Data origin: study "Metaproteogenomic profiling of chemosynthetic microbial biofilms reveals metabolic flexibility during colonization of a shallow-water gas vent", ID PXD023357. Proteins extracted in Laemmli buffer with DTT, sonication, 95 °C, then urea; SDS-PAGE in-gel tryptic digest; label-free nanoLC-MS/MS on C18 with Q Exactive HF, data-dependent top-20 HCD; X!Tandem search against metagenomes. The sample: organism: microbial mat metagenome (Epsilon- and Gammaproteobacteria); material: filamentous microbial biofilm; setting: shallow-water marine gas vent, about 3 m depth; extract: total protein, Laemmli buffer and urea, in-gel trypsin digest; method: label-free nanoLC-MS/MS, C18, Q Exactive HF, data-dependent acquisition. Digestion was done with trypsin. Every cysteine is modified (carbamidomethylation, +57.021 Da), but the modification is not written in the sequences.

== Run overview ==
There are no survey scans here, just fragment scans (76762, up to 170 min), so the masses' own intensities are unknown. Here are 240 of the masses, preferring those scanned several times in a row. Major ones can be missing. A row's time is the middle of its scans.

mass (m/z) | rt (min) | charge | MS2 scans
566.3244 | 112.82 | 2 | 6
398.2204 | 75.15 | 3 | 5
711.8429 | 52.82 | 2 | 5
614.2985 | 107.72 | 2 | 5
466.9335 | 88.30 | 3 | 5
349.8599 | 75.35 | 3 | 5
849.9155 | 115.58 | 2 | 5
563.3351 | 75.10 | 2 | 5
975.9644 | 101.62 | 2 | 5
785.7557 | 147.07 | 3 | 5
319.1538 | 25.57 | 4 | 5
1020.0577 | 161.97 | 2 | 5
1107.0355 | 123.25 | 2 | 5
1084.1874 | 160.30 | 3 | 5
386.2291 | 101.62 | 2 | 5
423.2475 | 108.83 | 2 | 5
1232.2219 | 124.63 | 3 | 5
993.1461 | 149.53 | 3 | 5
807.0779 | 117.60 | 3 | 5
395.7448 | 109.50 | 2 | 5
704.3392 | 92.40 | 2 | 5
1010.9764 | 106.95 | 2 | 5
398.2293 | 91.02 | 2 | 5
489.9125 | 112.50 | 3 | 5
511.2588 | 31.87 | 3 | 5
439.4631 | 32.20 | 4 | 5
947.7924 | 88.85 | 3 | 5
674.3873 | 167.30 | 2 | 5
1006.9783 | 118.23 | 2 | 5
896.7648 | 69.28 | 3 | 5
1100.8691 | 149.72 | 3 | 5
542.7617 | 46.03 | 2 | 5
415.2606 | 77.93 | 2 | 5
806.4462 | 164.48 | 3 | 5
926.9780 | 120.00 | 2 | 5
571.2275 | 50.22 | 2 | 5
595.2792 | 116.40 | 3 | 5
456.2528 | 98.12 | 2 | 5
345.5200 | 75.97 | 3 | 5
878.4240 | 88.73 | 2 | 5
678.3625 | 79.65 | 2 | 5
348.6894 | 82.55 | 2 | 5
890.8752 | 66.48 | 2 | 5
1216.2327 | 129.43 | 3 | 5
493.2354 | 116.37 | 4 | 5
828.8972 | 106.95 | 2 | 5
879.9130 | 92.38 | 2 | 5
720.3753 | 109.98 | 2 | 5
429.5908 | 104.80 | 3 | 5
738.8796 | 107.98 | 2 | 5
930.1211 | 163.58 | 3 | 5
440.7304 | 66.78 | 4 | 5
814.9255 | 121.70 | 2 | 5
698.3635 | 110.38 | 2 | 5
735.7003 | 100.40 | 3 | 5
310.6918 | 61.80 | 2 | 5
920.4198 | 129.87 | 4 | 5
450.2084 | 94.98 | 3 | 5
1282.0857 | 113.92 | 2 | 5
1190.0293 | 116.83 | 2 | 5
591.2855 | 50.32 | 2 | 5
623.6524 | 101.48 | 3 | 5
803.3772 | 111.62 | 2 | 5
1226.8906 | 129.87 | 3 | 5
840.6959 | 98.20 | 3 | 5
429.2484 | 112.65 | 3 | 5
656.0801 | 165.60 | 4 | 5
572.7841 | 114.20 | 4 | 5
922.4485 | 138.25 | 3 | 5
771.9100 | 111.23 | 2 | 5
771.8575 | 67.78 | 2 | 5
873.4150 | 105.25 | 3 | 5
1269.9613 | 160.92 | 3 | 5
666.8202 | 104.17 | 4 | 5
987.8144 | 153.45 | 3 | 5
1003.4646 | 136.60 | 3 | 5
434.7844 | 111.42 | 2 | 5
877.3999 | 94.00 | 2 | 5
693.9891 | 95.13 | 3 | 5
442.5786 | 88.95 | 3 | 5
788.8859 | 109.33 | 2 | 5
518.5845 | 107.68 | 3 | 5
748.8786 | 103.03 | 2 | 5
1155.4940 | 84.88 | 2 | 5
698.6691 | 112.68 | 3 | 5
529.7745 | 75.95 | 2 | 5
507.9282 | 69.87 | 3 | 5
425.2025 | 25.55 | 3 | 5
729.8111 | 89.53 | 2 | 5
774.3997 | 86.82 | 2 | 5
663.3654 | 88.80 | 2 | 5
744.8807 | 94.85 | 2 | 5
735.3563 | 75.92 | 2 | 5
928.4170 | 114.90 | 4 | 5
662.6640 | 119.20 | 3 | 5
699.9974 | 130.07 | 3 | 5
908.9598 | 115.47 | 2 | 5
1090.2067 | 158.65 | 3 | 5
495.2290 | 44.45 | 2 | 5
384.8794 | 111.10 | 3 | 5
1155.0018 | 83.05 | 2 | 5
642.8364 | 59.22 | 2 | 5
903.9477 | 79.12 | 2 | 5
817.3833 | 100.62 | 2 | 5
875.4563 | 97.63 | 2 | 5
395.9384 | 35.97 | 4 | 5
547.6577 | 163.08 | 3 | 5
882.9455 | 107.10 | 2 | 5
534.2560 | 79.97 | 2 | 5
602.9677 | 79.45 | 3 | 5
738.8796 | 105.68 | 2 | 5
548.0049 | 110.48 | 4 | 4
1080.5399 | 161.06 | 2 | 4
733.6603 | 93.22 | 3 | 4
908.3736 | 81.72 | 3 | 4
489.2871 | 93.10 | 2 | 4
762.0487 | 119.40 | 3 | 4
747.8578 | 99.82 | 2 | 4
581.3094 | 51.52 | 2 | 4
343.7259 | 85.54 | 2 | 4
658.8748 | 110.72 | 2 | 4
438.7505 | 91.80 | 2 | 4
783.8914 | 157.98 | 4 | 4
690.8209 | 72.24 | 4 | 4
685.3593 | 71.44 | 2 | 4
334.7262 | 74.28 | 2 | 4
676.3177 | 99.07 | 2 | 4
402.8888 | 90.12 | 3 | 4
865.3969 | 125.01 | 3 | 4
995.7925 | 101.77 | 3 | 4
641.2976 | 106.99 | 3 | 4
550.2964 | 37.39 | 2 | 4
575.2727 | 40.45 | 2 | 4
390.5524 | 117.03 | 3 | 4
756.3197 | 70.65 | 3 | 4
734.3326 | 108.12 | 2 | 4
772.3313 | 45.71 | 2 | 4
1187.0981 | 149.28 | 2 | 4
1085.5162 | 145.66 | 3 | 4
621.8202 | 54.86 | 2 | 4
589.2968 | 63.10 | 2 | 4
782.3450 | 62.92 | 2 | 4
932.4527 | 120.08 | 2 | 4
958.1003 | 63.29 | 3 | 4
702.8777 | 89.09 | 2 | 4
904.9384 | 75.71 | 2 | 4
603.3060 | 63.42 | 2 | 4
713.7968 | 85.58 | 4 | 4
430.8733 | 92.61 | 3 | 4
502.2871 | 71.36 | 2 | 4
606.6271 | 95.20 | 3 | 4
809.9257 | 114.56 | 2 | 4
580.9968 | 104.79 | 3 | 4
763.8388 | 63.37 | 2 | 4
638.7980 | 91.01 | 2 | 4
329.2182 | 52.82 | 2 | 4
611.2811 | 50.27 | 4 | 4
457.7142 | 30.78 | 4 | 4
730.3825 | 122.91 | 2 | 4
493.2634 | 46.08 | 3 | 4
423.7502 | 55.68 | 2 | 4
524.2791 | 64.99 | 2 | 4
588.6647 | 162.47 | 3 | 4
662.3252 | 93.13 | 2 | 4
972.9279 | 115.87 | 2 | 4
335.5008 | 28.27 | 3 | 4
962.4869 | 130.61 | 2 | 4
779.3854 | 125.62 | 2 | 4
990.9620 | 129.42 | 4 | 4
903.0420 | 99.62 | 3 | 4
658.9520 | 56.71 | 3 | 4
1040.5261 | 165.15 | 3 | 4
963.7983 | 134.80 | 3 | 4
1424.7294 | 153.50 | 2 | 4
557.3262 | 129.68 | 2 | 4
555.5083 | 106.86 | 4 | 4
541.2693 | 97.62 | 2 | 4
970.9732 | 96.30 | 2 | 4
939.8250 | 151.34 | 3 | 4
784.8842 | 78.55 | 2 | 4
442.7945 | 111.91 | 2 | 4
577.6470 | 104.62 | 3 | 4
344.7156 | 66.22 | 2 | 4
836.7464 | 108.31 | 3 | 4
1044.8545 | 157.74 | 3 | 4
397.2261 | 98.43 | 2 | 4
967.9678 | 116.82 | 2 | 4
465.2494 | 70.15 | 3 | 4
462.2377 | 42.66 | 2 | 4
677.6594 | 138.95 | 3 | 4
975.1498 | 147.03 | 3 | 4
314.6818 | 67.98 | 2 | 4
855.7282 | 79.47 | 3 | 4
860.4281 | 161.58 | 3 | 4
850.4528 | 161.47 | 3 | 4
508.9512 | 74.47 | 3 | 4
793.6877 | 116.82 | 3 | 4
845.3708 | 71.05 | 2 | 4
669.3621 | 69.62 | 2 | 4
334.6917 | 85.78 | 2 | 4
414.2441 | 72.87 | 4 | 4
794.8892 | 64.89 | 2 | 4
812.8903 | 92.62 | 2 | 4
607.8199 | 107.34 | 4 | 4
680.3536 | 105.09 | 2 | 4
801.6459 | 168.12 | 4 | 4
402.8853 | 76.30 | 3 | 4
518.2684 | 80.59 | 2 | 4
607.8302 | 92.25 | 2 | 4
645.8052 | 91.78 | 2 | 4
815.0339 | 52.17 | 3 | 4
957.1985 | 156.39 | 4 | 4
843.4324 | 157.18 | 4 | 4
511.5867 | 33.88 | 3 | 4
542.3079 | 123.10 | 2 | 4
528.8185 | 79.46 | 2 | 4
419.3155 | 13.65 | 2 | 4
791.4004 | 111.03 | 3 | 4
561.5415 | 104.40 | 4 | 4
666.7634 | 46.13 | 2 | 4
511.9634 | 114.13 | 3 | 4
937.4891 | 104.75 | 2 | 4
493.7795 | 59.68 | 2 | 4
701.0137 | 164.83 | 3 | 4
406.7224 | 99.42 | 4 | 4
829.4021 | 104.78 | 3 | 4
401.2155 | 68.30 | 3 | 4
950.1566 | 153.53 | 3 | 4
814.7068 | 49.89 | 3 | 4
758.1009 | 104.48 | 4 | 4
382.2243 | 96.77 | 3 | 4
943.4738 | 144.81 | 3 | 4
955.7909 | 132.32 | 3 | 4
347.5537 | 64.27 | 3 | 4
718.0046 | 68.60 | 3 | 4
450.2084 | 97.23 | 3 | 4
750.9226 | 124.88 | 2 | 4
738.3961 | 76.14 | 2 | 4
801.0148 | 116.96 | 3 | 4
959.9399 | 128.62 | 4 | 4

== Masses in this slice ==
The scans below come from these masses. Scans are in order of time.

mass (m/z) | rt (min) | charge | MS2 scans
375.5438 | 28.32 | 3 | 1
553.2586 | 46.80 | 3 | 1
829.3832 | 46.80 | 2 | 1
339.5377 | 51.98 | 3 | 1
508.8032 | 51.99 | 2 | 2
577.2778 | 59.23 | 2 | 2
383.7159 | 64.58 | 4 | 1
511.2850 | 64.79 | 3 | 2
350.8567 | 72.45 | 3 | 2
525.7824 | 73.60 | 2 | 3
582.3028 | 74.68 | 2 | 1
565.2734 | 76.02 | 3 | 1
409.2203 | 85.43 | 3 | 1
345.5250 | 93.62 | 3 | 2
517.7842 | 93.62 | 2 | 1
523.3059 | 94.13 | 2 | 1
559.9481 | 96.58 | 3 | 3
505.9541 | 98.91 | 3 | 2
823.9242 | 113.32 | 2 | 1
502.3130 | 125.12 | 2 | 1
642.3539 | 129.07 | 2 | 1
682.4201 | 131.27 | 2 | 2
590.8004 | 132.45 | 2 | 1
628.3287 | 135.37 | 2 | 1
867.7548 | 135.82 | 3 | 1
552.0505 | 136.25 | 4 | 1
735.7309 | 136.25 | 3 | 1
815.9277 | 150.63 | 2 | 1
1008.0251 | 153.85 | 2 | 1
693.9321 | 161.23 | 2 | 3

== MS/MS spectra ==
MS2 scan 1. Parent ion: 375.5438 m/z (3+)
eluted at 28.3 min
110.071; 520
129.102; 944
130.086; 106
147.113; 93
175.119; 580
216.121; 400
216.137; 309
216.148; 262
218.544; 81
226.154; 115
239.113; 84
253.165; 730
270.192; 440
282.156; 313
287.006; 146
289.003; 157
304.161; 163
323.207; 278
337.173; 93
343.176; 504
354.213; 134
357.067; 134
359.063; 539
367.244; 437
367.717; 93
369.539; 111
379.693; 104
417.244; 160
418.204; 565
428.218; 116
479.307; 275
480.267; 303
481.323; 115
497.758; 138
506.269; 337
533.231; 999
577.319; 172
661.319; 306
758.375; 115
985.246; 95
Best candidate: IRPPKDNER (prob. 0.99)
Ion assignments:
m/z 175.119: y1
m/z 226.154: internal PK
m/z 253.165: b2-NH3
m/z 270.192: b2
m/z 304.161: y2
m/z 323.207: internal PPK
m/z 354.213: b6^2
m/z 367.244: b3
m/z 369.539: prec-H2O^3
m/z 379.693: y6^2
m/z 418.204: y3
m/z 428.218: y7^2
m/z 479.307: internal RPPK
m/z 497.758: y8-NH3^2
m/z 506.269: y8^2
m/z 533.231: y4
m/z 661.319: y5
m/z 758.375: y6

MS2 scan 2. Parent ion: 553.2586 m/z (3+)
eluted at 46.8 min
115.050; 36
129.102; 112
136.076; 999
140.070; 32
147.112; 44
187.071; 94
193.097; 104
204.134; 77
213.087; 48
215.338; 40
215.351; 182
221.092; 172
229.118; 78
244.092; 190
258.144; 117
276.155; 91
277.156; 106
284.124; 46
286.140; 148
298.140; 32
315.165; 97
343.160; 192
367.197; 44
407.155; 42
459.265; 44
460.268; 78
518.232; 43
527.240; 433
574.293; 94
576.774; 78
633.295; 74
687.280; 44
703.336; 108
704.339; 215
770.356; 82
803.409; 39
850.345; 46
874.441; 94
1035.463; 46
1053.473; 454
Best candidate: YGGEVVPADHHEYGK (prob. 0.99)
Ion assignments:
m/z 115.050: internal GG
m/z 129.102: y1-H2O
m/z 136.076: imm(Y)
m/z 147.112: y1
m/z 187.071: internal GE
m/z 193.097: a2
m/z 204.134: y2
m/z 221.092: b2
m/z 229.118: internal EV
m/z 244.092: internal GGE
m/z 284.124: internal PAD
m/z 286.140: internal GEV
m/z 343.160: internal GGEV
m/z 367.197: y3
m/z 407.155: b4
m/z 518.232: y9-H2O^2
m/z 527.240: y9^2
m/z 576.774: y10^2
m/z 633.295: y5
m/z 687.280: internal PADHHE
m/z 770.356: y6
m/z 1035.463: y9-H2O
m/z 1053.473: y9

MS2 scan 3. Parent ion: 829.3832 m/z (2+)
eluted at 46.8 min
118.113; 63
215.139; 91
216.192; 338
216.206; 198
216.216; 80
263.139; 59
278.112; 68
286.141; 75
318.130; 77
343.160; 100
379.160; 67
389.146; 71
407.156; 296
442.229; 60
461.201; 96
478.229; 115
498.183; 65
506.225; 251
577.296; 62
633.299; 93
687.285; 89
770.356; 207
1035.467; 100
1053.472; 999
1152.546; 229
The same neutral mass as scan 2, in a different charge state and at about the same time. Recurring here: scan 2's b4, y5, y6 and y9.
Best candidate: YGGEVVPADHHEYGK (prob. 0.90)
Ion assignments:
m/z 278.112: b3
m/z 286.141: internal GEV
m/z 343.160: internal GGEV
m/z 379.160: a4
m/z 389.146: b4-H2O
m/z 407.156: b4
m/z 478.229: y4-H2O
m/z 506.225: b5
m/z 633.299: y5
m/z 687.285: internal PADHHE
m/z 770.356: y6
m/z 1035.467: y9-H2O
m/z 1053.472: y9
m/z 1152.546: y10

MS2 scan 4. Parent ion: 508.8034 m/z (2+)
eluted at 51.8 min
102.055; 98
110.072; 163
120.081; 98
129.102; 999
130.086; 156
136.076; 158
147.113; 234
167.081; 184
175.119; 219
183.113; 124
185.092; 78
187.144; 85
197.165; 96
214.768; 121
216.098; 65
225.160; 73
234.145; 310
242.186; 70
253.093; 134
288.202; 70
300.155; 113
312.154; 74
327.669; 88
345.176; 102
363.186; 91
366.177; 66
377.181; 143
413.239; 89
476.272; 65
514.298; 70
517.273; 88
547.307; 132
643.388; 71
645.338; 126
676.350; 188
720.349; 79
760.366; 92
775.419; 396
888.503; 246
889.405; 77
Best candidate: KLVEALESK (prob. 0.99)
Ion assignments:
m/z 102.055: imm(E)
m/z 129.102: y1-H2O
m/z 130.086: y1-NH3
m/z 147.113: y1
m/z 225.160: b2-NH3
m/z 234.145: y2
m/z 242.186: b2
m/z 300.155: internal VEA
m/z 345.176: y3-H2O
m/z 363.186: y3
m/z 413.239: internal LVEA
m/z 476.272: y4
m/z 547.307: y5
m/z 676.350: y6
m/z 775.419: y7
m/z 888.503: y8

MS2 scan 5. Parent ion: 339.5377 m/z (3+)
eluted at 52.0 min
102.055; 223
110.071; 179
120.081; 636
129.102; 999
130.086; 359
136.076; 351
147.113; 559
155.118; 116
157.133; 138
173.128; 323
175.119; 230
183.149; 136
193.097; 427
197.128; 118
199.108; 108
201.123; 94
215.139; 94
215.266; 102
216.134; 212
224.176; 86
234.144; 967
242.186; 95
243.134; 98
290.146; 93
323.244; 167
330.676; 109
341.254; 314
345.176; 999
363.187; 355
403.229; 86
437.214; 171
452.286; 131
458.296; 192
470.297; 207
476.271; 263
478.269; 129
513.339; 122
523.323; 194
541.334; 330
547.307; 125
Same neutral mass as scan 4, at another charge and at about the same time. Recurring here: that scan's b2, y1, y2, y3, y4 and y5.
Best candidate: KLVEALESK (prob. 0.99)
Ion assignments:
m/z 102.055: imm(E)
m/z 129.102: y1-H2O
m/z 130.086: y1-NH3
m/z 147.113: y1
m/z 215.139: internal LE-CO
m/z 216.134: y2-H2O
m/z 224.176: b2-H2O
m/z 234.144: y2
m/z 242.186: b2
m/z 243.134: internal LE
m/z 323.244: b3-H2O
m/z 341.254: b3
m/z 345.176: y3-H2O
m/z 363.187: y3
m/z 452.286: b4-H2O
m/z 470.297: b4
m/z 476.271: y4
m/z 513.339: a5
m/z 523.323: b5-H2O
m/z 541.334: b5
m/z 547.307: y5

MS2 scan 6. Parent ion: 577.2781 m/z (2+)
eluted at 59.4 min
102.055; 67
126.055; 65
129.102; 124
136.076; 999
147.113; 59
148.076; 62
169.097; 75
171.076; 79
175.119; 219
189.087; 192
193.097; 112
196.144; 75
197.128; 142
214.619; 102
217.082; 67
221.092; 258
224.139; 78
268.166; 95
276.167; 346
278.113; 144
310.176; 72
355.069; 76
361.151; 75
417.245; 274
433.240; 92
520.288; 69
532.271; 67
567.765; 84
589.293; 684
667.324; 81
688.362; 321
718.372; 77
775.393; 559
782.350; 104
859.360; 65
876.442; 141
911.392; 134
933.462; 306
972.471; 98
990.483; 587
Best candidate: YGGTSVGDLER (prob. 0.99)
Ion assignments:
m/z 102.055: imm(E)
m/z 136.076: imm(Y)
m/z 171.076: internal TS-H2O
m/z 175.119: y1
m/z 189.087: internal TS
m/z 193.097: a2
m/z 221.092: b2
m/z 278.113: b3
m/z 361.151: b4-H2O
m/z 417.245: y3
m/z 532.271: y4
m/z 589.293: y5
m/z 688.362: y6
m/z 775.393: y7
m/z 876.442: y8
m/z 933.462: y9
m/z 972.471: y10-H2O
m/z 990.483: y10

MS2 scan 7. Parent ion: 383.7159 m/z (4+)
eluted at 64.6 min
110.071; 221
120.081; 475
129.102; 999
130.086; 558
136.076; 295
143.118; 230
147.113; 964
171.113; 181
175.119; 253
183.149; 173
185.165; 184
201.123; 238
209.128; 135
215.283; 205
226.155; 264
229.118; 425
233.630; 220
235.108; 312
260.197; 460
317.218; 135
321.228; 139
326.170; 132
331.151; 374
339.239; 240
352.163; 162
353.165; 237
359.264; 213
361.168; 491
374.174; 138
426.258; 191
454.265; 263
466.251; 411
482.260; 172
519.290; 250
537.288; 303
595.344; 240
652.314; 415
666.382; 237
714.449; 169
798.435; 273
Best candidate: KPIDTDKM[Oxidation]IDVLK (prob. 0.99)
Ion assignments:
m/z 129.102: y1-H2O
m/z 130.086: y1-NH3
m/z 147.113: y1
m/z 209.128: b2-NH3
m/z 226.155: b2
m/z 260.197: y2
m/z 321.228: b3-H2O
m/z 326.170: internal PID
m/z 339.239: b3
m/z 359.264: y3
m/z 454.265: b4
m/z 798.435: b7

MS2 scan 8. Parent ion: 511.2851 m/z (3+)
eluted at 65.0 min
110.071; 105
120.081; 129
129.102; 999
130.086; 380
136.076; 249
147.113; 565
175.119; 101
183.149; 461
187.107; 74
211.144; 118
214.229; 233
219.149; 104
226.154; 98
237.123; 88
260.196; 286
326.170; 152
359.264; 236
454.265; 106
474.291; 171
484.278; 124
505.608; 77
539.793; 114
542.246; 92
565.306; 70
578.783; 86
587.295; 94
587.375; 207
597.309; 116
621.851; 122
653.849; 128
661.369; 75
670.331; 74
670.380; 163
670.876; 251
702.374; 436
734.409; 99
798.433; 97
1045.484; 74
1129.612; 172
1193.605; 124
Same neutral mass as scan 7, at another charge and at about the same time. The peaks in common include that scan's b2, b4, b7, y1, y2 and y3.
Best candidate: KPIDTDKM[Oxidation]IDVLK (prob. 0.99)
Ion assignments:
m/z 129.102: y1-H2O
m/z 130.086: y1-NH3
m/z 147.113: y1
m/z 183.149: internal PI-CO
m/z 211.144: internal PI
m/z 226.154: b2
m/z 260.196: y2
m/z 326.170: internal PID
m/z 359.264: y3
m/z 454.265: b4
m/z 474.291: y4
m/z 505.608: prec-NH3^3
m/z 539.793: y9^2
m/z 542.246: internal PIDTD
m/z 565.306: y10-CH4SO^2
m/z 578.783: b10-NH3^2
m/z 587.295: b10^2
m/z 587.375: y5
m/z 597.309: y10^2
m/z 621.851: y11-CH4SO^2
m/z 653.849: y11^2
m/z 670.380: y12-CH4SO^2
m/z 670.876: y12-CH4SO^2+i
m/z 702.374: y12^2
m/z 734.409: y6
m/z 798.433: b7
m/z 1129.612: y10-CH4SO
m/z 1193.605: y10

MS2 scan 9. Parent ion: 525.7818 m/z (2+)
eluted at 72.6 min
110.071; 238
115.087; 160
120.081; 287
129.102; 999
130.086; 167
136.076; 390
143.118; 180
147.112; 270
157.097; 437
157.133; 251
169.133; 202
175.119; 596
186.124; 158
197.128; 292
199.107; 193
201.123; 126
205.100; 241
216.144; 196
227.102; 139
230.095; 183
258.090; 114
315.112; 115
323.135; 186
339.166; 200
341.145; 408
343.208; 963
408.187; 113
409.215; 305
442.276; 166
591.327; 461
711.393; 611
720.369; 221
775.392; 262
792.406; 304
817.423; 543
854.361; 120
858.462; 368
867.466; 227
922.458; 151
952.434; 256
Best candidate: KFWM[Oxidation]VAPR (prob. 0.99)
Ion assignments:
m/z 120.081: imm(F)
m/z 175.119: y1
m/z 343.208: y3
m/z 442.276: y4
m/z 711.393: y6-CH4SO
m/z 775.392: y6
m/z 858.462: y7-CH4SO
m/z 922.458: y7

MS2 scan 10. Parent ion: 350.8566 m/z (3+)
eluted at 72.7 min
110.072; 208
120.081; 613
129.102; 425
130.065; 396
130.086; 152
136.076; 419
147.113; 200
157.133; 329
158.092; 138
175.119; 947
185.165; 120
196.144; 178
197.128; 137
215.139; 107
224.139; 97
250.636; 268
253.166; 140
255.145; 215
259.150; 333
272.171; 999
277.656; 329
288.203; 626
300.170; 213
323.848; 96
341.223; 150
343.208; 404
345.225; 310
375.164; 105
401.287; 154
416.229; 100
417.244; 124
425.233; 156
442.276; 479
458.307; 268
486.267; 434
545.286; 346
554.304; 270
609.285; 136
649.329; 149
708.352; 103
Same neutral mass as scan 9, at another charge and at about the same time. Recurring here: scan 9's y1, y3 and y4.
Best candidate: KFWM[Oxidation]VAPR (prob. 0.99)
Ion assignments:
m/z 120.081: imm(F)
m/z 158.092: y1-NH3
m/z 175.119: y1
m/z 255.145: y2-NH3
m/z 272.171: y2
m/z 343.208: y3
m/z 442.276: y4
m/z 545.286: b4-CH4SO
m/z 609.285: b4
m/z 708.352: b5

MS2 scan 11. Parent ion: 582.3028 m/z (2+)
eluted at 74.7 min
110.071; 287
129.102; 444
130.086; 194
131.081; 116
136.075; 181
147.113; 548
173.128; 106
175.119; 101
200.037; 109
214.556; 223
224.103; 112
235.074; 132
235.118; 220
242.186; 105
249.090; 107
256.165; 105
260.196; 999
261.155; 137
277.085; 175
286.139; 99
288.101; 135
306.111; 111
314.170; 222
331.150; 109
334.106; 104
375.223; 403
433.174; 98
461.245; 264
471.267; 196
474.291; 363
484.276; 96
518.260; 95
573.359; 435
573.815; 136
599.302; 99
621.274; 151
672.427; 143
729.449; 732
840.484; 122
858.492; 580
Best candidate: ASM[Oxidation]EGVVVDIK (prob. 0.99)
Ion assignments:
m/z 129.102: y1-H2O
m/z 130.086: y1-NH3
m/z 131.081: a2
m/z 147.113: y1
m/z 235.074: internal SM[Oxidation]
m/z 242.186: y2-H2O
m/z 249.090: internal M[Oxidation]E-CO
m/z 256.165: internal GVV
m/z 260.196: y2
m/z 277.085: internal M[Oxidation]E
m/z 286.139: internal EGV
m/z 288.101: b3-H2O
m/z 306.111: b3
m/z 314.170: internal VVD
m/z 334.106: internal M[Oxidation]EG
m/z 375.223: y3
m/z 433.174: internal M[Oxidation]EGV
m/z 474.291: y4
m/z 573.359: y5
m/z 672.427: y6
m/z 729.449: y7
m/z 840.484: y8-H2O
m/z 858.492: y8

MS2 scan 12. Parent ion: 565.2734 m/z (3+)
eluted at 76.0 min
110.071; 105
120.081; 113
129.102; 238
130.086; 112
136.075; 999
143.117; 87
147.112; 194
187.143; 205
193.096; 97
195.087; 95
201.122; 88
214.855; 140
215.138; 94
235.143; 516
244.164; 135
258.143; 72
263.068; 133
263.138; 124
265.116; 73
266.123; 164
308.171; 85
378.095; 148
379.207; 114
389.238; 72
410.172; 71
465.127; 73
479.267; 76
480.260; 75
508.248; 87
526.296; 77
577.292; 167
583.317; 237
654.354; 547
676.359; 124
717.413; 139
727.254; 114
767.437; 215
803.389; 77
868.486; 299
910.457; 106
Best candidate: YVM[Oxidation]DDSVTVAEHIAK (prob. 0.90)
Ion assignments:
m/z 110.071: imm(H)
m/z 129.102: y1-H2O
m/z 130.086: y1-NH3
m/z 136.075: imm(Y)
m/z 147.112: y1
m/z 201.122: y2-NH3
m/z 235.143: a2
m/z 263.068: internal M[Oxidation]D
m/z 263.138: b2
m/z 378.095: internal M[Oxidation]DD
m/z 410.172: b3
m/z 465.127: internal M[Oxidation]DDS
m/z 727.254: b6
m/z 767.437: y7
m/z 868.486: y8

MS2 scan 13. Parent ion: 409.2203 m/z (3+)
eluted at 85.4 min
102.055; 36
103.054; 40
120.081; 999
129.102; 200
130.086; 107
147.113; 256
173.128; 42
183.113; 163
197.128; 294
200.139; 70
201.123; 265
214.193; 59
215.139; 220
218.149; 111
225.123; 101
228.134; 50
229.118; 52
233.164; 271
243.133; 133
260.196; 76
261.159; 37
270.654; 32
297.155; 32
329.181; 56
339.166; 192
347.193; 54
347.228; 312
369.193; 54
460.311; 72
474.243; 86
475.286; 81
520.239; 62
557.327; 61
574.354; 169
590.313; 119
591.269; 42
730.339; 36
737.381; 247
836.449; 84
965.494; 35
Best candidate: FIEVFDKEAK (prob. 0.99)
Ion assignments:
m/z 102.055: imm(E)
m/z 120.081: imm(F)
m/z 129.102: y1-H2O
m/z 130.086: y1-NH3
m/z 147.113: y1
m/z 200.139: y2-H2O
m/z 201.123: y2-NH3
m/z 215.139: internal IE-CO
m/z 218.149: y2
m/z 225.123: internal IE-H2O
m/z 229.118: internal EV
m/z 233.164: a2
m/z 243.133: internal IE
m/z 261.159: b2
m/z 329.181: y3-H2O
m/z 347.193: y3
m/z 369.193: y6^2
m/z 474.243: y8-H2O^2
m/z 475.286: y4
m/z 520.239: internal FDKE
m/z 590.313: y5
m/z 737.381: y6
m/z 836.449: y7
m/z 965.494: y8

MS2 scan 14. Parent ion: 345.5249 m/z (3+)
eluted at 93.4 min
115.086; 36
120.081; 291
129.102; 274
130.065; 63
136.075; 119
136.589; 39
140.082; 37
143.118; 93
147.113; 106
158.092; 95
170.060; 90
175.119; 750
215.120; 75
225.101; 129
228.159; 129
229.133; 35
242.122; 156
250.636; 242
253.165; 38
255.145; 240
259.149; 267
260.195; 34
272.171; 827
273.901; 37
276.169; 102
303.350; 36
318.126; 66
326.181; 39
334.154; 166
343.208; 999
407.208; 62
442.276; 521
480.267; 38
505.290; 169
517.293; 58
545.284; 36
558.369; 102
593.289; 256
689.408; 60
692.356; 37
Relative to scan 10, the neutral mass is about 16.00 Da lighter. The peaks in common include that scan's y1, y2, y3 and y4. Shifted by that mass: that scan's b4 to 593.289, b5 to 692.356.
Best candidate: KFWMVAPR (prob. 0.99)
Ion assignments:
m/z 120.081: imm(F)
m/z 136.589: y2^2
m/z 158.092: y1-NH3
m/z 175.119: y1
m/z 255.145: y2-NH3
m/z 272.171: y2
m/z 276.169: b2
m/z 318.126: internal WM
m/z 326.181: y3-NH3
m/z 334.154: internal FW
m/z 343.208: y3
m/z 442.276: y4
m/z 593.289: b4
m/z 692.356: b5

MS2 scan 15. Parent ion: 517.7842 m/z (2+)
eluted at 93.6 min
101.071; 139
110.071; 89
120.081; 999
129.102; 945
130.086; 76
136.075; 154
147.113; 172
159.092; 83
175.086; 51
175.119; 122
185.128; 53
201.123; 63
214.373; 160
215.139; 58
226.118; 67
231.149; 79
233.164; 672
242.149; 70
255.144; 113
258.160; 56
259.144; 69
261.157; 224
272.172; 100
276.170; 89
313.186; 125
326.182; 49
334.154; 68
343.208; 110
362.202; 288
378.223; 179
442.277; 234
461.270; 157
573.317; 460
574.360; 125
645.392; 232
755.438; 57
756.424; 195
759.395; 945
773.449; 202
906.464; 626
Same neutral mass as scan 14, in a different charge state and at about the same time. Recurring here: scan 14's b2, y1, y2, y3 and y4.
Best candidate: KFWMVAPR (prob. 0.99)
Ion assignments:
m/z 120.081: imm(F)
m/z 159.092: imm(W)
m/z 175.119: y1
m/z 255.144: y2-NH3
m/z 258.160: b2-H2O
m/z 259.144: b2-NH3
m/z 272.172: y2
m/z 276.170: b2
m/z 326.182: y3-NH3
m/z 334.154: internal FW
m/z 343.208: y3
m/z 442.277: y4
m/z 573.317: y5
m/z 759.395: y6
m/z 906.464: y7

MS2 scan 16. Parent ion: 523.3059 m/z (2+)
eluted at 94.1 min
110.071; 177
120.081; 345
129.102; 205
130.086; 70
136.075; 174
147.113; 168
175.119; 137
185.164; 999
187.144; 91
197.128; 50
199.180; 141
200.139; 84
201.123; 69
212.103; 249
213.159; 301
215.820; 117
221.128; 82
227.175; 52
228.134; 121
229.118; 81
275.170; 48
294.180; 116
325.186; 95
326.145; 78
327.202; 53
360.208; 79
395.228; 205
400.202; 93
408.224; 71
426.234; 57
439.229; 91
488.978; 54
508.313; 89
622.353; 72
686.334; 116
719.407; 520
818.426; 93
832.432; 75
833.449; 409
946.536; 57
Best candidate: VINPNITFK (prob. 0.99)
Ion assignments:
m/z 120.081: imm(F)
m/z 129.102: y1-H2O
m/z 130.086: y1-NH3
m/z 147.113: y1
m/z 185.164: a2
m/z 200.139: internal IN-CO
m/z 212.103: internal NP
m/z 213.159: b2
m/z 228.134: internal IN
m/z 294.180: y2
m/z 325.186: internal INP
m/z 326.145: internal NPN
m/z 327.202: b3
m/z 360.208: y6^2
m/z 395.228: y3
m/z 408.224: y7-H2O^2
m/z 426.234: internal PNIT
m/z 439.229: internal INPN
m/z 508.313: y4
m/z 622.353: y5
m/z 719.407: y6
m/z 833.449: y7
m/z 946.536: y8

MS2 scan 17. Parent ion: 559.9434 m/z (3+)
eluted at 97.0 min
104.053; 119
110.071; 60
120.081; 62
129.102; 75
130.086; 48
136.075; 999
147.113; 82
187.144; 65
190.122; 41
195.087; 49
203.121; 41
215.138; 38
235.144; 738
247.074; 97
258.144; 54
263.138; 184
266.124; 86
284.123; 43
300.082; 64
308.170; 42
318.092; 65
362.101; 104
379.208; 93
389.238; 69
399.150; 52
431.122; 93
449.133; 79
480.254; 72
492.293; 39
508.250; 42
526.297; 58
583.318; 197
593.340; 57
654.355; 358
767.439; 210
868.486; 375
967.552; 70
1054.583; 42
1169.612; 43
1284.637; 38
Against scan 12, the neutral mass is about 15.99 Da lighter. Recurring here: that scan's b2, y1, y7 and y8.
Best candidate: YVMDDSVTVAEHIAK (prob. 0.99)
Ion assignments:
m/z 104.053: imm(M)
m/z 110.071: imm(H)
m/z 129.102: y1-H2O
m/z 130.086: y1-NH3
m/z 136.075: imm(Y)
m/z 147.113: y1
m/z 235.144: a2
m/z 247.074: internal MD
m/z 263.138: b2
m/z 300.082: internal DDS-H2O
m/z 318.092: internal DDS
m/z 362.101: internal MDD
m/z 449.133: internal MDDS
m/z 767.439: y7
m/z 868.486: y8
m/z 967.552: y9
m/z 1054.583: y10
m/z 1169.612: y11
m/z 1284.637: y12

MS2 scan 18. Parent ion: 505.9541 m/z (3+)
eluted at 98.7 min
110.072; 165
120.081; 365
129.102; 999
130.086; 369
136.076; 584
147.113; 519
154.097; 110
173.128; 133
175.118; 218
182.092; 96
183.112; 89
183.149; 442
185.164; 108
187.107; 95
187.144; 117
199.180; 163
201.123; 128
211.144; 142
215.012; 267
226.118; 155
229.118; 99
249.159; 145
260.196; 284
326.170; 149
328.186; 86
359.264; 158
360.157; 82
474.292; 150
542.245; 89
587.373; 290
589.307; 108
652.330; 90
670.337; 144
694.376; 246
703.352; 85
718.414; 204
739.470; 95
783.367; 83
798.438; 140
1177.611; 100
Compared with scan 8, this peptide measures about 15.99 Da lighter. Shared peaks include that scan's b7, y1, y2, y3, y4 and y5. Shifted by that mass, divided by the ion's charge: that scan's y6 to 718.414, y10 to 1177.611, y10^2 to 589.307, y12^2 to 694.376.
Best candidate: KPIDTDKMIDVLK (prob. 0.99)
Ion assignments:
m/z 129.102: y1-H2O
m/z 130.086: y1-NH3
m/z 147.113: y1
m/z 260.196: y2
m/z 326.170: internal PID
m/z 328.186: internal IDV
m/z 359.264: y3
m/z 360.157: internal MID
m/z 474.292: y4
m/z 542.245: internal PIDTD
m/z 587.373: y5
m/z 589.307: y10^2
m/z 652.330: b6-H2O
m/z 670.337: b6
m/z 694.376: y12^2
m/z 718.414: y6
m/z 798.438: b7
m/z 1177.611: y10

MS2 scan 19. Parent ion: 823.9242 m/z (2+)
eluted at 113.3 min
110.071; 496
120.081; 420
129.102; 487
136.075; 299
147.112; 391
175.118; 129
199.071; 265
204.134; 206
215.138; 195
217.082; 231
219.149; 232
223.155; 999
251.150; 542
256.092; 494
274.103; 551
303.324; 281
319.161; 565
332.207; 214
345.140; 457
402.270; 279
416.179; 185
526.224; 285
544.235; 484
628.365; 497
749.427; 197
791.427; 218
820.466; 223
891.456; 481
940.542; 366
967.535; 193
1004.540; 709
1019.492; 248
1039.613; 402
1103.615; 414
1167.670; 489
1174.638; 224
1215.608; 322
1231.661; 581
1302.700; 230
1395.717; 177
Best candidate: DTGAAGAVLNEM[Oxidation]VAAIK (prob. 0.99)
Ion assignments:
m/z 129.102: y1-H2O
m/z 147.112: y1
m/z 199.071: b2-H2O
m/z 217.082: b2
m/z 256.092: b3-H2O
m/z 274.103: b3
m/z 345.140: b4
m/z 402.270: y4
m/z 416.179: b5
m/z 526.224: b7-H2O
m/z 544.235: b7
m/z 891.456: y8
m/z 940.542: y9-CH4SO
m/z 1004.540: y9
m/z 1039.613: y10-CH4SO
m/z 1103.615: y10
m/z 1167.670: y12-CH4SO
m/z 1174.638: y11
m/z 1231.661: y12
m/z 1302.700: y13

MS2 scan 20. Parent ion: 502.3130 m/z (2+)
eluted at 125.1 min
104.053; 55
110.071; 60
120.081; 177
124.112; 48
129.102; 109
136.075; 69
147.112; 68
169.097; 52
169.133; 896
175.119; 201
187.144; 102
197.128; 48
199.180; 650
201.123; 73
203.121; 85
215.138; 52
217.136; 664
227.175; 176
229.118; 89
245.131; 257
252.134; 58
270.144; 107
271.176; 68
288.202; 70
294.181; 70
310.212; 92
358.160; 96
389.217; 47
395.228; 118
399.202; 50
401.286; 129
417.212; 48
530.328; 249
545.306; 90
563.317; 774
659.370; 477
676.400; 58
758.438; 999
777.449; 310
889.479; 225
Best candidate: LITIPATFK (prob. 0.70); or LLTIPATFK (prob. 0.25)
Ion assignments under the best match:
m/z 120.081: imm(F)
m/z 129.102: y1-H2O
m/z 147.112: y1
m/z 199.180: a2
m/z 227.175: b2
m/z 252.134: internal PAT-H2O
m/z 270.144: internal PAT
m/z 294.181: y2
m/z 310.212: b3-H2O
m/z 395.228: y3
m/z 417.212: internal PATF
m/z 545.306: y5-H2O
m/z 563.317: y5
m/z 659.370: y6-NH3
m/z 676.400: y6
m/z 777.449: y7

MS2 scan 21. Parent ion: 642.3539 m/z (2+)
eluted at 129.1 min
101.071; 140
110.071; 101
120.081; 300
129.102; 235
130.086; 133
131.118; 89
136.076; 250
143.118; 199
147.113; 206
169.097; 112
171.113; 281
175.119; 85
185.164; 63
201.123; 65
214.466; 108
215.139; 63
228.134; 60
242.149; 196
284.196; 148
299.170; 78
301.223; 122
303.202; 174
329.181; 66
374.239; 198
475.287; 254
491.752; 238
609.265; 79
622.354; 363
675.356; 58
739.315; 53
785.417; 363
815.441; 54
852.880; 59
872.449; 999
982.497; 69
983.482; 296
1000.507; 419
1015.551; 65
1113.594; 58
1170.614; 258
Best candidate: LGLQSYFTAGVK (prob. 0.99)
Ion assignments:
m/z 101.071: imm(Q)
m/z 120.081: imm(F)
m/z 129.102: y1-H2O
m/z 130.086: y1-NH3
m/z 136.076: imm(Y)
m/z 143.118: a2
m/z 147.113: y1
m/z 171.113: b2
m/z 228.134: internal AGV
m/z 242.149: internal LQ
m/z 284.196: b3
m/z 299.170: internal GLQ
m/z 303.202: y3
m/z 329.181: internal LQS
m/z 374.239: y4
m/z 475.287: y5
m/z 491.752: y9-H2O^2
m/z 622.354: y6
m/z 785.417: y7
m/z 872.449: y8
m/z 982.497: y9-H2O
m/z 983.482: y9-NH3
m/z 1000.507: y9
m/z 1113.594: y10
m/z 1170.614: y11

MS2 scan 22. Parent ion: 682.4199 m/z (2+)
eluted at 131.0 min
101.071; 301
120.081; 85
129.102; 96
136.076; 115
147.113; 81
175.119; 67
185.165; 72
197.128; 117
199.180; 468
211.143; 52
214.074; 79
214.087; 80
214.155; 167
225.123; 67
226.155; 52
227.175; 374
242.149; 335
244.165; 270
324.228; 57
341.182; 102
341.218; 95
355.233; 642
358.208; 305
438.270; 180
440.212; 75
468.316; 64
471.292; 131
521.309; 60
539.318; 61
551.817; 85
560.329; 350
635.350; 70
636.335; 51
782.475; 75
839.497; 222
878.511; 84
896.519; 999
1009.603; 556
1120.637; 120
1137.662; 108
Best candidate: ILQLGGTPLLNPK (prob. 0.99)
Ion assignments:
m/z 101.071: imm(Q)
m/z 129.102: y1-H2O
m/z 147.113: y1
m/z 199.180: a2
m/z 211.143: internal PL
m/z 214.155: internal LQ-CO
m/z 226.155: y2-H2O
m/z 227.175: b2
m/z 242.149: internal LQ
m/z 244.165: y2
m/z 324.228: internal PLL
m/z 341.182: y3-NH3
m/z 341.218: y6^2
m/z 355.233: b3
m/z 358.208: y3
m/z 438.270: internal PLLN
m/z 468.316: b4
m/z 471.292: y4
m/z 560.329: y11-H2O^2
m/z 782.475: y7
m/z 839.497: y8
m/z 878.511: y9-H2O
m/z 896.519: y9
m/z 1009.603: y10
m/z 1120.637: y11-NH3
m/z 1137.662: y11

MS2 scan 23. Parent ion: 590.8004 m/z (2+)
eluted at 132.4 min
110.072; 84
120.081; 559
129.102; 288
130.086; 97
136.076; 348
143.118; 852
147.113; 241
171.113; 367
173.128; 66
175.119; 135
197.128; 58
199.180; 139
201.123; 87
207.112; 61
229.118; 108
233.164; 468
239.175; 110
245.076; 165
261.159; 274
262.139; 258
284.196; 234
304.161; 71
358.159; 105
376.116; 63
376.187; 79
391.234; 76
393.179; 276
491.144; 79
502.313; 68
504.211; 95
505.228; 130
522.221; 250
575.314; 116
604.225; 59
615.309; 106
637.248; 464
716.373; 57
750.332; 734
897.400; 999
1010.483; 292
Best candidate: GIIFIDEMDK (prob. 0.99)
Ion assignments:
m/z 120.081: imm(F)
m/z 129.102: y1-H2O
m/z 130.086: y1-NH3
m/z 143.118: a2
m/z 147.113: y1
m/z 171.113: b2
m/z 201.123: internal ID-CO
m/z 229.118: internal ID
m/z 233.164: internal IF-CO
m/z 245.076: internal DE
m/z 261.159: internal IF
m/z 262.139: y2
m/z 284.196: b3
m/z 358.159: internal IDE
m/z 376.116: internal DEM
m/z 376.187: internal FID
m/z 393.179: y3
m/z 491.144: internal DEMD
m/z 504.211: y4-H2O
m/z 505.228: internal FIDE
m/z 522.221: y4
m/z 637.248: y5
m/z 750.332: y6
m/z 897.400: y7
m/z 1010.483: y8

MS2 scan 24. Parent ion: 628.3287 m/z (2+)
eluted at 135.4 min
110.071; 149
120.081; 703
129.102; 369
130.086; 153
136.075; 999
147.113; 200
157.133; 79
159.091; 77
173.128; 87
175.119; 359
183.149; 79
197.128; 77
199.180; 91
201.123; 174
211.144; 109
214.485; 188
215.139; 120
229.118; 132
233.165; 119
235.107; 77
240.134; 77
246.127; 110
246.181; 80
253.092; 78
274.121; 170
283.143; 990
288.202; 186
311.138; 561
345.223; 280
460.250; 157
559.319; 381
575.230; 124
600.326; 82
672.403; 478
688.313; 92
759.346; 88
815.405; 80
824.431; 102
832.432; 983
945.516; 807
Best candidate: YFICIVDVAR (prob. 0.99)
Ion assignments:
m/z 120.081: imm(F)
m/z 136.075: imm(Y)
m/z 175.119: y1
m/z 246.127: internal IC-CO
m/z 274.121: internal IC
m/z 283.143: a2
m/z 311.138: b2
m/z 345.223: y3
m/z 460.250: y4
m/z 559.319: y5
m/z 672.403: y6
m/z 815.405: y7-NH3
m/z 832.432: y7
m/z 945.516: y8

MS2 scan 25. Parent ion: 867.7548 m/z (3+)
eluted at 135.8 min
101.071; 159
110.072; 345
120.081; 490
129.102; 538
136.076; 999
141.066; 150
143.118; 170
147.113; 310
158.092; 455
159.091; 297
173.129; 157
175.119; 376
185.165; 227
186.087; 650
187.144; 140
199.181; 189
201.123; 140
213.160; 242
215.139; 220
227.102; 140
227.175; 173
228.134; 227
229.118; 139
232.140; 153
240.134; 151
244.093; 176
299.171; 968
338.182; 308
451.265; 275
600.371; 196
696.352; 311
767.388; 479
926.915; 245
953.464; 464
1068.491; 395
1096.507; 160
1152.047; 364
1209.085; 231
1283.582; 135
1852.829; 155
Best candidate: NAIISIHPGAGGTESQDWANMLYR (prob. 0.90)
Ion assignments:
m/z 101.071: imm(Q)
m/z 110.072: imm(H)
m/z 136.076: imm(Y)
m/z 158.092: a2
m/z 159.091: imm(W)
m/z 173.129: internal IS-CO
m/z 175.119: y1
m/z 186.087: b2
m/z 199.181: internal II-CO
m/z 201.123: internal IS
m/z 227.175: internal II
m/z 244.093: internal QD
m/z 299.171: b3
m/z 338.182: y2
m/z 451.265: y3
m/z 696.352: y5
m/z 767.388: y6
m/z 926.915: y17^2
m/z 953.464: y7
m/z 1068.491: y8
m/z 1152.047: y21^2
m/z 1283.582: y10
m/z 1852.829: y17

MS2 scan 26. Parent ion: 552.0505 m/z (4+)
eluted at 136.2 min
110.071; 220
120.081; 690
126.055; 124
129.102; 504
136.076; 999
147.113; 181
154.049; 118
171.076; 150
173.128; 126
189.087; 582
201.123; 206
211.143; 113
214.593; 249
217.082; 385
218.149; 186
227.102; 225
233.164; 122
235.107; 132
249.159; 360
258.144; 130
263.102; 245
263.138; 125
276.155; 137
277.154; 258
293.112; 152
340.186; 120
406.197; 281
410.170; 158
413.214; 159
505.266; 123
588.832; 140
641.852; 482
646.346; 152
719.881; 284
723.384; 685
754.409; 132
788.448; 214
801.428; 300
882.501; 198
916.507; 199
Best candidate: LYEVVGVYGETIKEIVHEK (prob. 0.99)
Ion assignments:
m/z 110.071: imm(H)
m/z 129.102: y1-H2O
m/z 136.076: imm(Y)
m/z 147.113: y1
m/z 249.159: a2
m/z 258.144: y2-H2O
m/z 263.138: internal VY
m/z 276.155: y2
m/z 277.154: b2
m/z 293.112: internal YE
m/z 406.197: b3
m/z 413.214: y3
m/z 505.266: b4
m/z 641.852: y11^2
m/z 723.384: y12^2
m/z 754.409: y6
m/z 801.428: y14^2
m/z 882.501: y7

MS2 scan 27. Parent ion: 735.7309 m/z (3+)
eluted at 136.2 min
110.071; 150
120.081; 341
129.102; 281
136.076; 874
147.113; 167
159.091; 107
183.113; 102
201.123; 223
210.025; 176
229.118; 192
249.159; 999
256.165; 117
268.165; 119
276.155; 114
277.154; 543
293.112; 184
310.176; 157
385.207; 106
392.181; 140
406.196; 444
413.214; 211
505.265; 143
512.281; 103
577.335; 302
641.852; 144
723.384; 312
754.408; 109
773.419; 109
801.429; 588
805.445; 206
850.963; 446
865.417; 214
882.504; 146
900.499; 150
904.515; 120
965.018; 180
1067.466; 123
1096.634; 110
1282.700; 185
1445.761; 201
The same neutral mass as scan 26, in a different charge state and at about the same time. Recurring here: scan 26's y1, y2, y3, y6, y7, y11^2, y12^2 and y14^2.
Best candidate: LYEVVGVYGETIKEIVHEK (prob. 0.99)
Ion assignments:
m/z 110.071: imm(H)
m/z 129.102: y1-H2O
m/z 136.076: imm(Y)
m/z 147.113: y1
m/z 201.123: internal EV-CO
m/z 229.118: internal EV
m/z 249.159: a2
m/z 256.165: internal VVG
m/z 276.155: y2
m/z 277.154: b2
m/z 293.112: internal YE
m/z 385.207: internal EVVG
m/z 392.181: internal YEV
m/z 406.196: b3
m/z 413.214: y3
m/z 505.265: b4
m/z 512.281: y4
m/z 641.852: y11^2
m/z 723.384: y12^2
m/z 754.408: y6
m/z 801.429: y14^2
m/z 850.963: y15^2
m/z 882.504: y7
m/z 900.499: y16^2
m/z 965.018: y17^2
m/z 1096.634: y9
m/z 1282.700: y11
m/z 1445.761: y12

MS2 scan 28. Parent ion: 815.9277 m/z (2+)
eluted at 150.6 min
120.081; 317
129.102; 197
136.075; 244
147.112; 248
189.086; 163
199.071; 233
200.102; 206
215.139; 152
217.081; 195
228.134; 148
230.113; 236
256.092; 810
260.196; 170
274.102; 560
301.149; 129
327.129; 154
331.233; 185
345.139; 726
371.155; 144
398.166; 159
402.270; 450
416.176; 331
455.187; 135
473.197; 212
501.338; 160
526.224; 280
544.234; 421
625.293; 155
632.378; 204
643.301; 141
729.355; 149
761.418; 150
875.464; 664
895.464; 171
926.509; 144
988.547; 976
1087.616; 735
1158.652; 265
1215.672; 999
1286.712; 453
Compared with scan 19, the neutral mass is about 15.99 Da lighter. The peaks in common include scan 19's b2, b3, b4, b5, b7, y1 and y4. Moved by the same mass: that scan's y8 to 875.464, y9 to 988.547, y10 to 1087.616, y11 to 1158.652, y12 to 1215.672.
Best candidate: DTGAAGAVLNEMVAAIK (prob. 0.99)
Ion assignments:
m/z 129.102: y1-H2O
m/z 147.112: y1
m/z 189.086: a2
m/z 199.071: b2-H2O
m/z 200.102: internal GAA
m/z 217.081: b2
m/z 228.134: internal LN
m/z 230.113: internal TGA
m/z 256.092: b3-H2O
m/z 260.196: y2
m/z 274.102: b3
m/z 301.149: internal TGAA
m/z 327.129: b4-H2O
m/z 331.233: y3
m/z 345.139: b4
m/z 398.166: b5-H2O
m/z 402.270: y4
m/z 416.176: b5
m/z 455.187: b6-H2O
m/z 473.197: b6
m/z 501.338: y5
m/z 526.224: b7-H2O
m/z 544.234: b7
m/z 625.293: b8-H2O
m/z 632.378: y6
m/z 643.301: b8
m/z 761.418: y7
m/z 875.464: y8
m/z 988.547: y9
m/z 1087.616: y10
m/z 1158.652: y11
m/z 1215.672: y12
m/z 1286.712: y13

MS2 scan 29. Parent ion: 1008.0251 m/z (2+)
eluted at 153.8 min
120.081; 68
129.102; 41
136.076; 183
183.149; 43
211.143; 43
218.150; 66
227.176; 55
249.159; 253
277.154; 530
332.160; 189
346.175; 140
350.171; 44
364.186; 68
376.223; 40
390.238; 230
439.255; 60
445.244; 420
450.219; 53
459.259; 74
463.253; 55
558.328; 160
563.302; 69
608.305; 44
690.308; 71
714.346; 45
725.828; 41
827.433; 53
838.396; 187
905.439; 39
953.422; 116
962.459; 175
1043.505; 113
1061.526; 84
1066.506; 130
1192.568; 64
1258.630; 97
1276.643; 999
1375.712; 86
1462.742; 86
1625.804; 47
Best candidate: YLLYSVPILDGSM[Oxidation]LTDAK (prob. 0.99)
Ion assignments:
m/z 129.102: y1-H2O
m/z 136.076: imm(Y)
m/z 183.149: internal PI-CO
m/z 211.143: internal PI
m/z 218.150: y2
m/z 227.176: internal LL
m/z 249.159: a2
m/z 277.154: b2
m/z 332.160: internal YSV-H2O
m/z 346.175: internal LYS-H2O
m/z 350.171: internal YSV
m/z 364.186: internal LYS
m/z 390.238: b3
m/z 439.255: internal PILD
m/z 463.253: internal LYSV
m/z 838.396: y8
m/z 953.422: y9
m/z 1066.506: y10
m/z 1258.630: y12-H2O
m/z 1276.643: y12
m/z 1375.712: y13
m/z 1462.742: y14
m/z 1625.804: y15

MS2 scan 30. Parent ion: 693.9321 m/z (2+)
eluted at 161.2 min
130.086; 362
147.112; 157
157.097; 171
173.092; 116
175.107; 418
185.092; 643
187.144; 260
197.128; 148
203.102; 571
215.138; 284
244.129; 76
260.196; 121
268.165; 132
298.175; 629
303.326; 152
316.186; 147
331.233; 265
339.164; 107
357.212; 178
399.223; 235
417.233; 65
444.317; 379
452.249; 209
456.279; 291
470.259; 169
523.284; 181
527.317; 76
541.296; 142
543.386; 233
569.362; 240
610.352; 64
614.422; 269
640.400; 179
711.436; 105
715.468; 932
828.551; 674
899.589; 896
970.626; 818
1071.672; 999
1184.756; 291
Best candidate: TTLTAAITAVLALK (prob. 0.99)
Ion assignments:
m/z 130.086: y1-NH3
m/z 147.112: y1
m/z 173.092: internal TA
m/z 175.107: a2
m/z 185.092: b2-H2O
m/z 187.144: internal TL-CO
m/z 197.128: internal TL-H2O
m/z 203.102: b2
m/z 215.138: internal TL
m/z 244.129: internal TAA
m/z 260.196: y2
m/z 298.175: b3-H2O
m/z 316.186: b3
m/z 331.233: y3
m/z 357.212: internal LTAA
m/z 399.223: b4-H2O
m/z 417.233: b4
m/z 444.317: y4
m/z 470.259: b5-H2O
m/z 541.296: b6-H2O
m/z 543.386: y5
m/z 614.422: y6
m/z 715.468: y7
m/z 828.551: y8
m/z 899.589: y9
m/z 970.626: y10
m/z 1071.672: y11
m/z 1184.756: y12

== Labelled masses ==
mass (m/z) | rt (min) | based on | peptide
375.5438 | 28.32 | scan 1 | IRPPKDNER
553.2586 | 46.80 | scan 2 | YGGEVVPADHHEYGK
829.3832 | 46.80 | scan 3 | YGGEVVPADHHEYGK
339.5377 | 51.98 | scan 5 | KLVEALESK
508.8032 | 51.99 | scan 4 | KLVEALESK
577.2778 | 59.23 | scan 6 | YGGTSVGDLER
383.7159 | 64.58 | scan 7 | KPIDTDKM[Oxidation]IDVLK
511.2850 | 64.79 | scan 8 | KPIDTDKM[Oxidation]IDVLK
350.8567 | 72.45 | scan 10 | KFWM[Oxidation]VAPR
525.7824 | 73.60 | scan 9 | KFWM[Oxidation]VAPR
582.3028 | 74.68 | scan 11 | ASM[Oxidation]EGVVVDIK
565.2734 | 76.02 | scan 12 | YVM[Oxidation]DDSVTVAEHIAK
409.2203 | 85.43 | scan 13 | FIEVFDKEAK
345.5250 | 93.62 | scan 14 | KFWMVAPR
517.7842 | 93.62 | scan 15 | KFWMVAPR
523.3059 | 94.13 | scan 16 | VINPNITFK
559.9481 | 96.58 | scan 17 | YVMDDSVTVAEHIAK
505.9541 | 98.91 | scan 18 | KPIDTDKMIDVLK
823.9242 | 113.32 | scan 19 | DTGAAGAVLNEM[Oxidation]VAAIK
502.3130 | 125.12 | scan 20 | LITIPATFK (I or L uncertain)
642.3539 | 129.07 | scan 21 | LGLQSYFTAGVK
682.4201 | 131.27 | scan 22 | ILQLGGTPLLNPK
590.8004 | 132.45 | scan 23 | GIIFIDEMDK
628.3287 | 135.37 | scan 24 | YFICIVDVAR
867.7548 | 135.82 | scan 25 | NAIISIHPGAGGTESQDWANMLYR
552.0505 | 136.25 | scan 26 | LYEVVGVYGETIKEIVHEK
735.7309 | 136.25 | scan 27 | LYEVVGVYGETIKEIVHEK
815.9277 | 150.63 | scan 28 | DTGAAGAVLNEMVAAIK
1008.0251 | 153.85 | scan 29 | YLLYSVPILDGSM[Oxidation]LTDAK
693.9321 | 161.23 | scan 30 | TTLTAAITAVLALK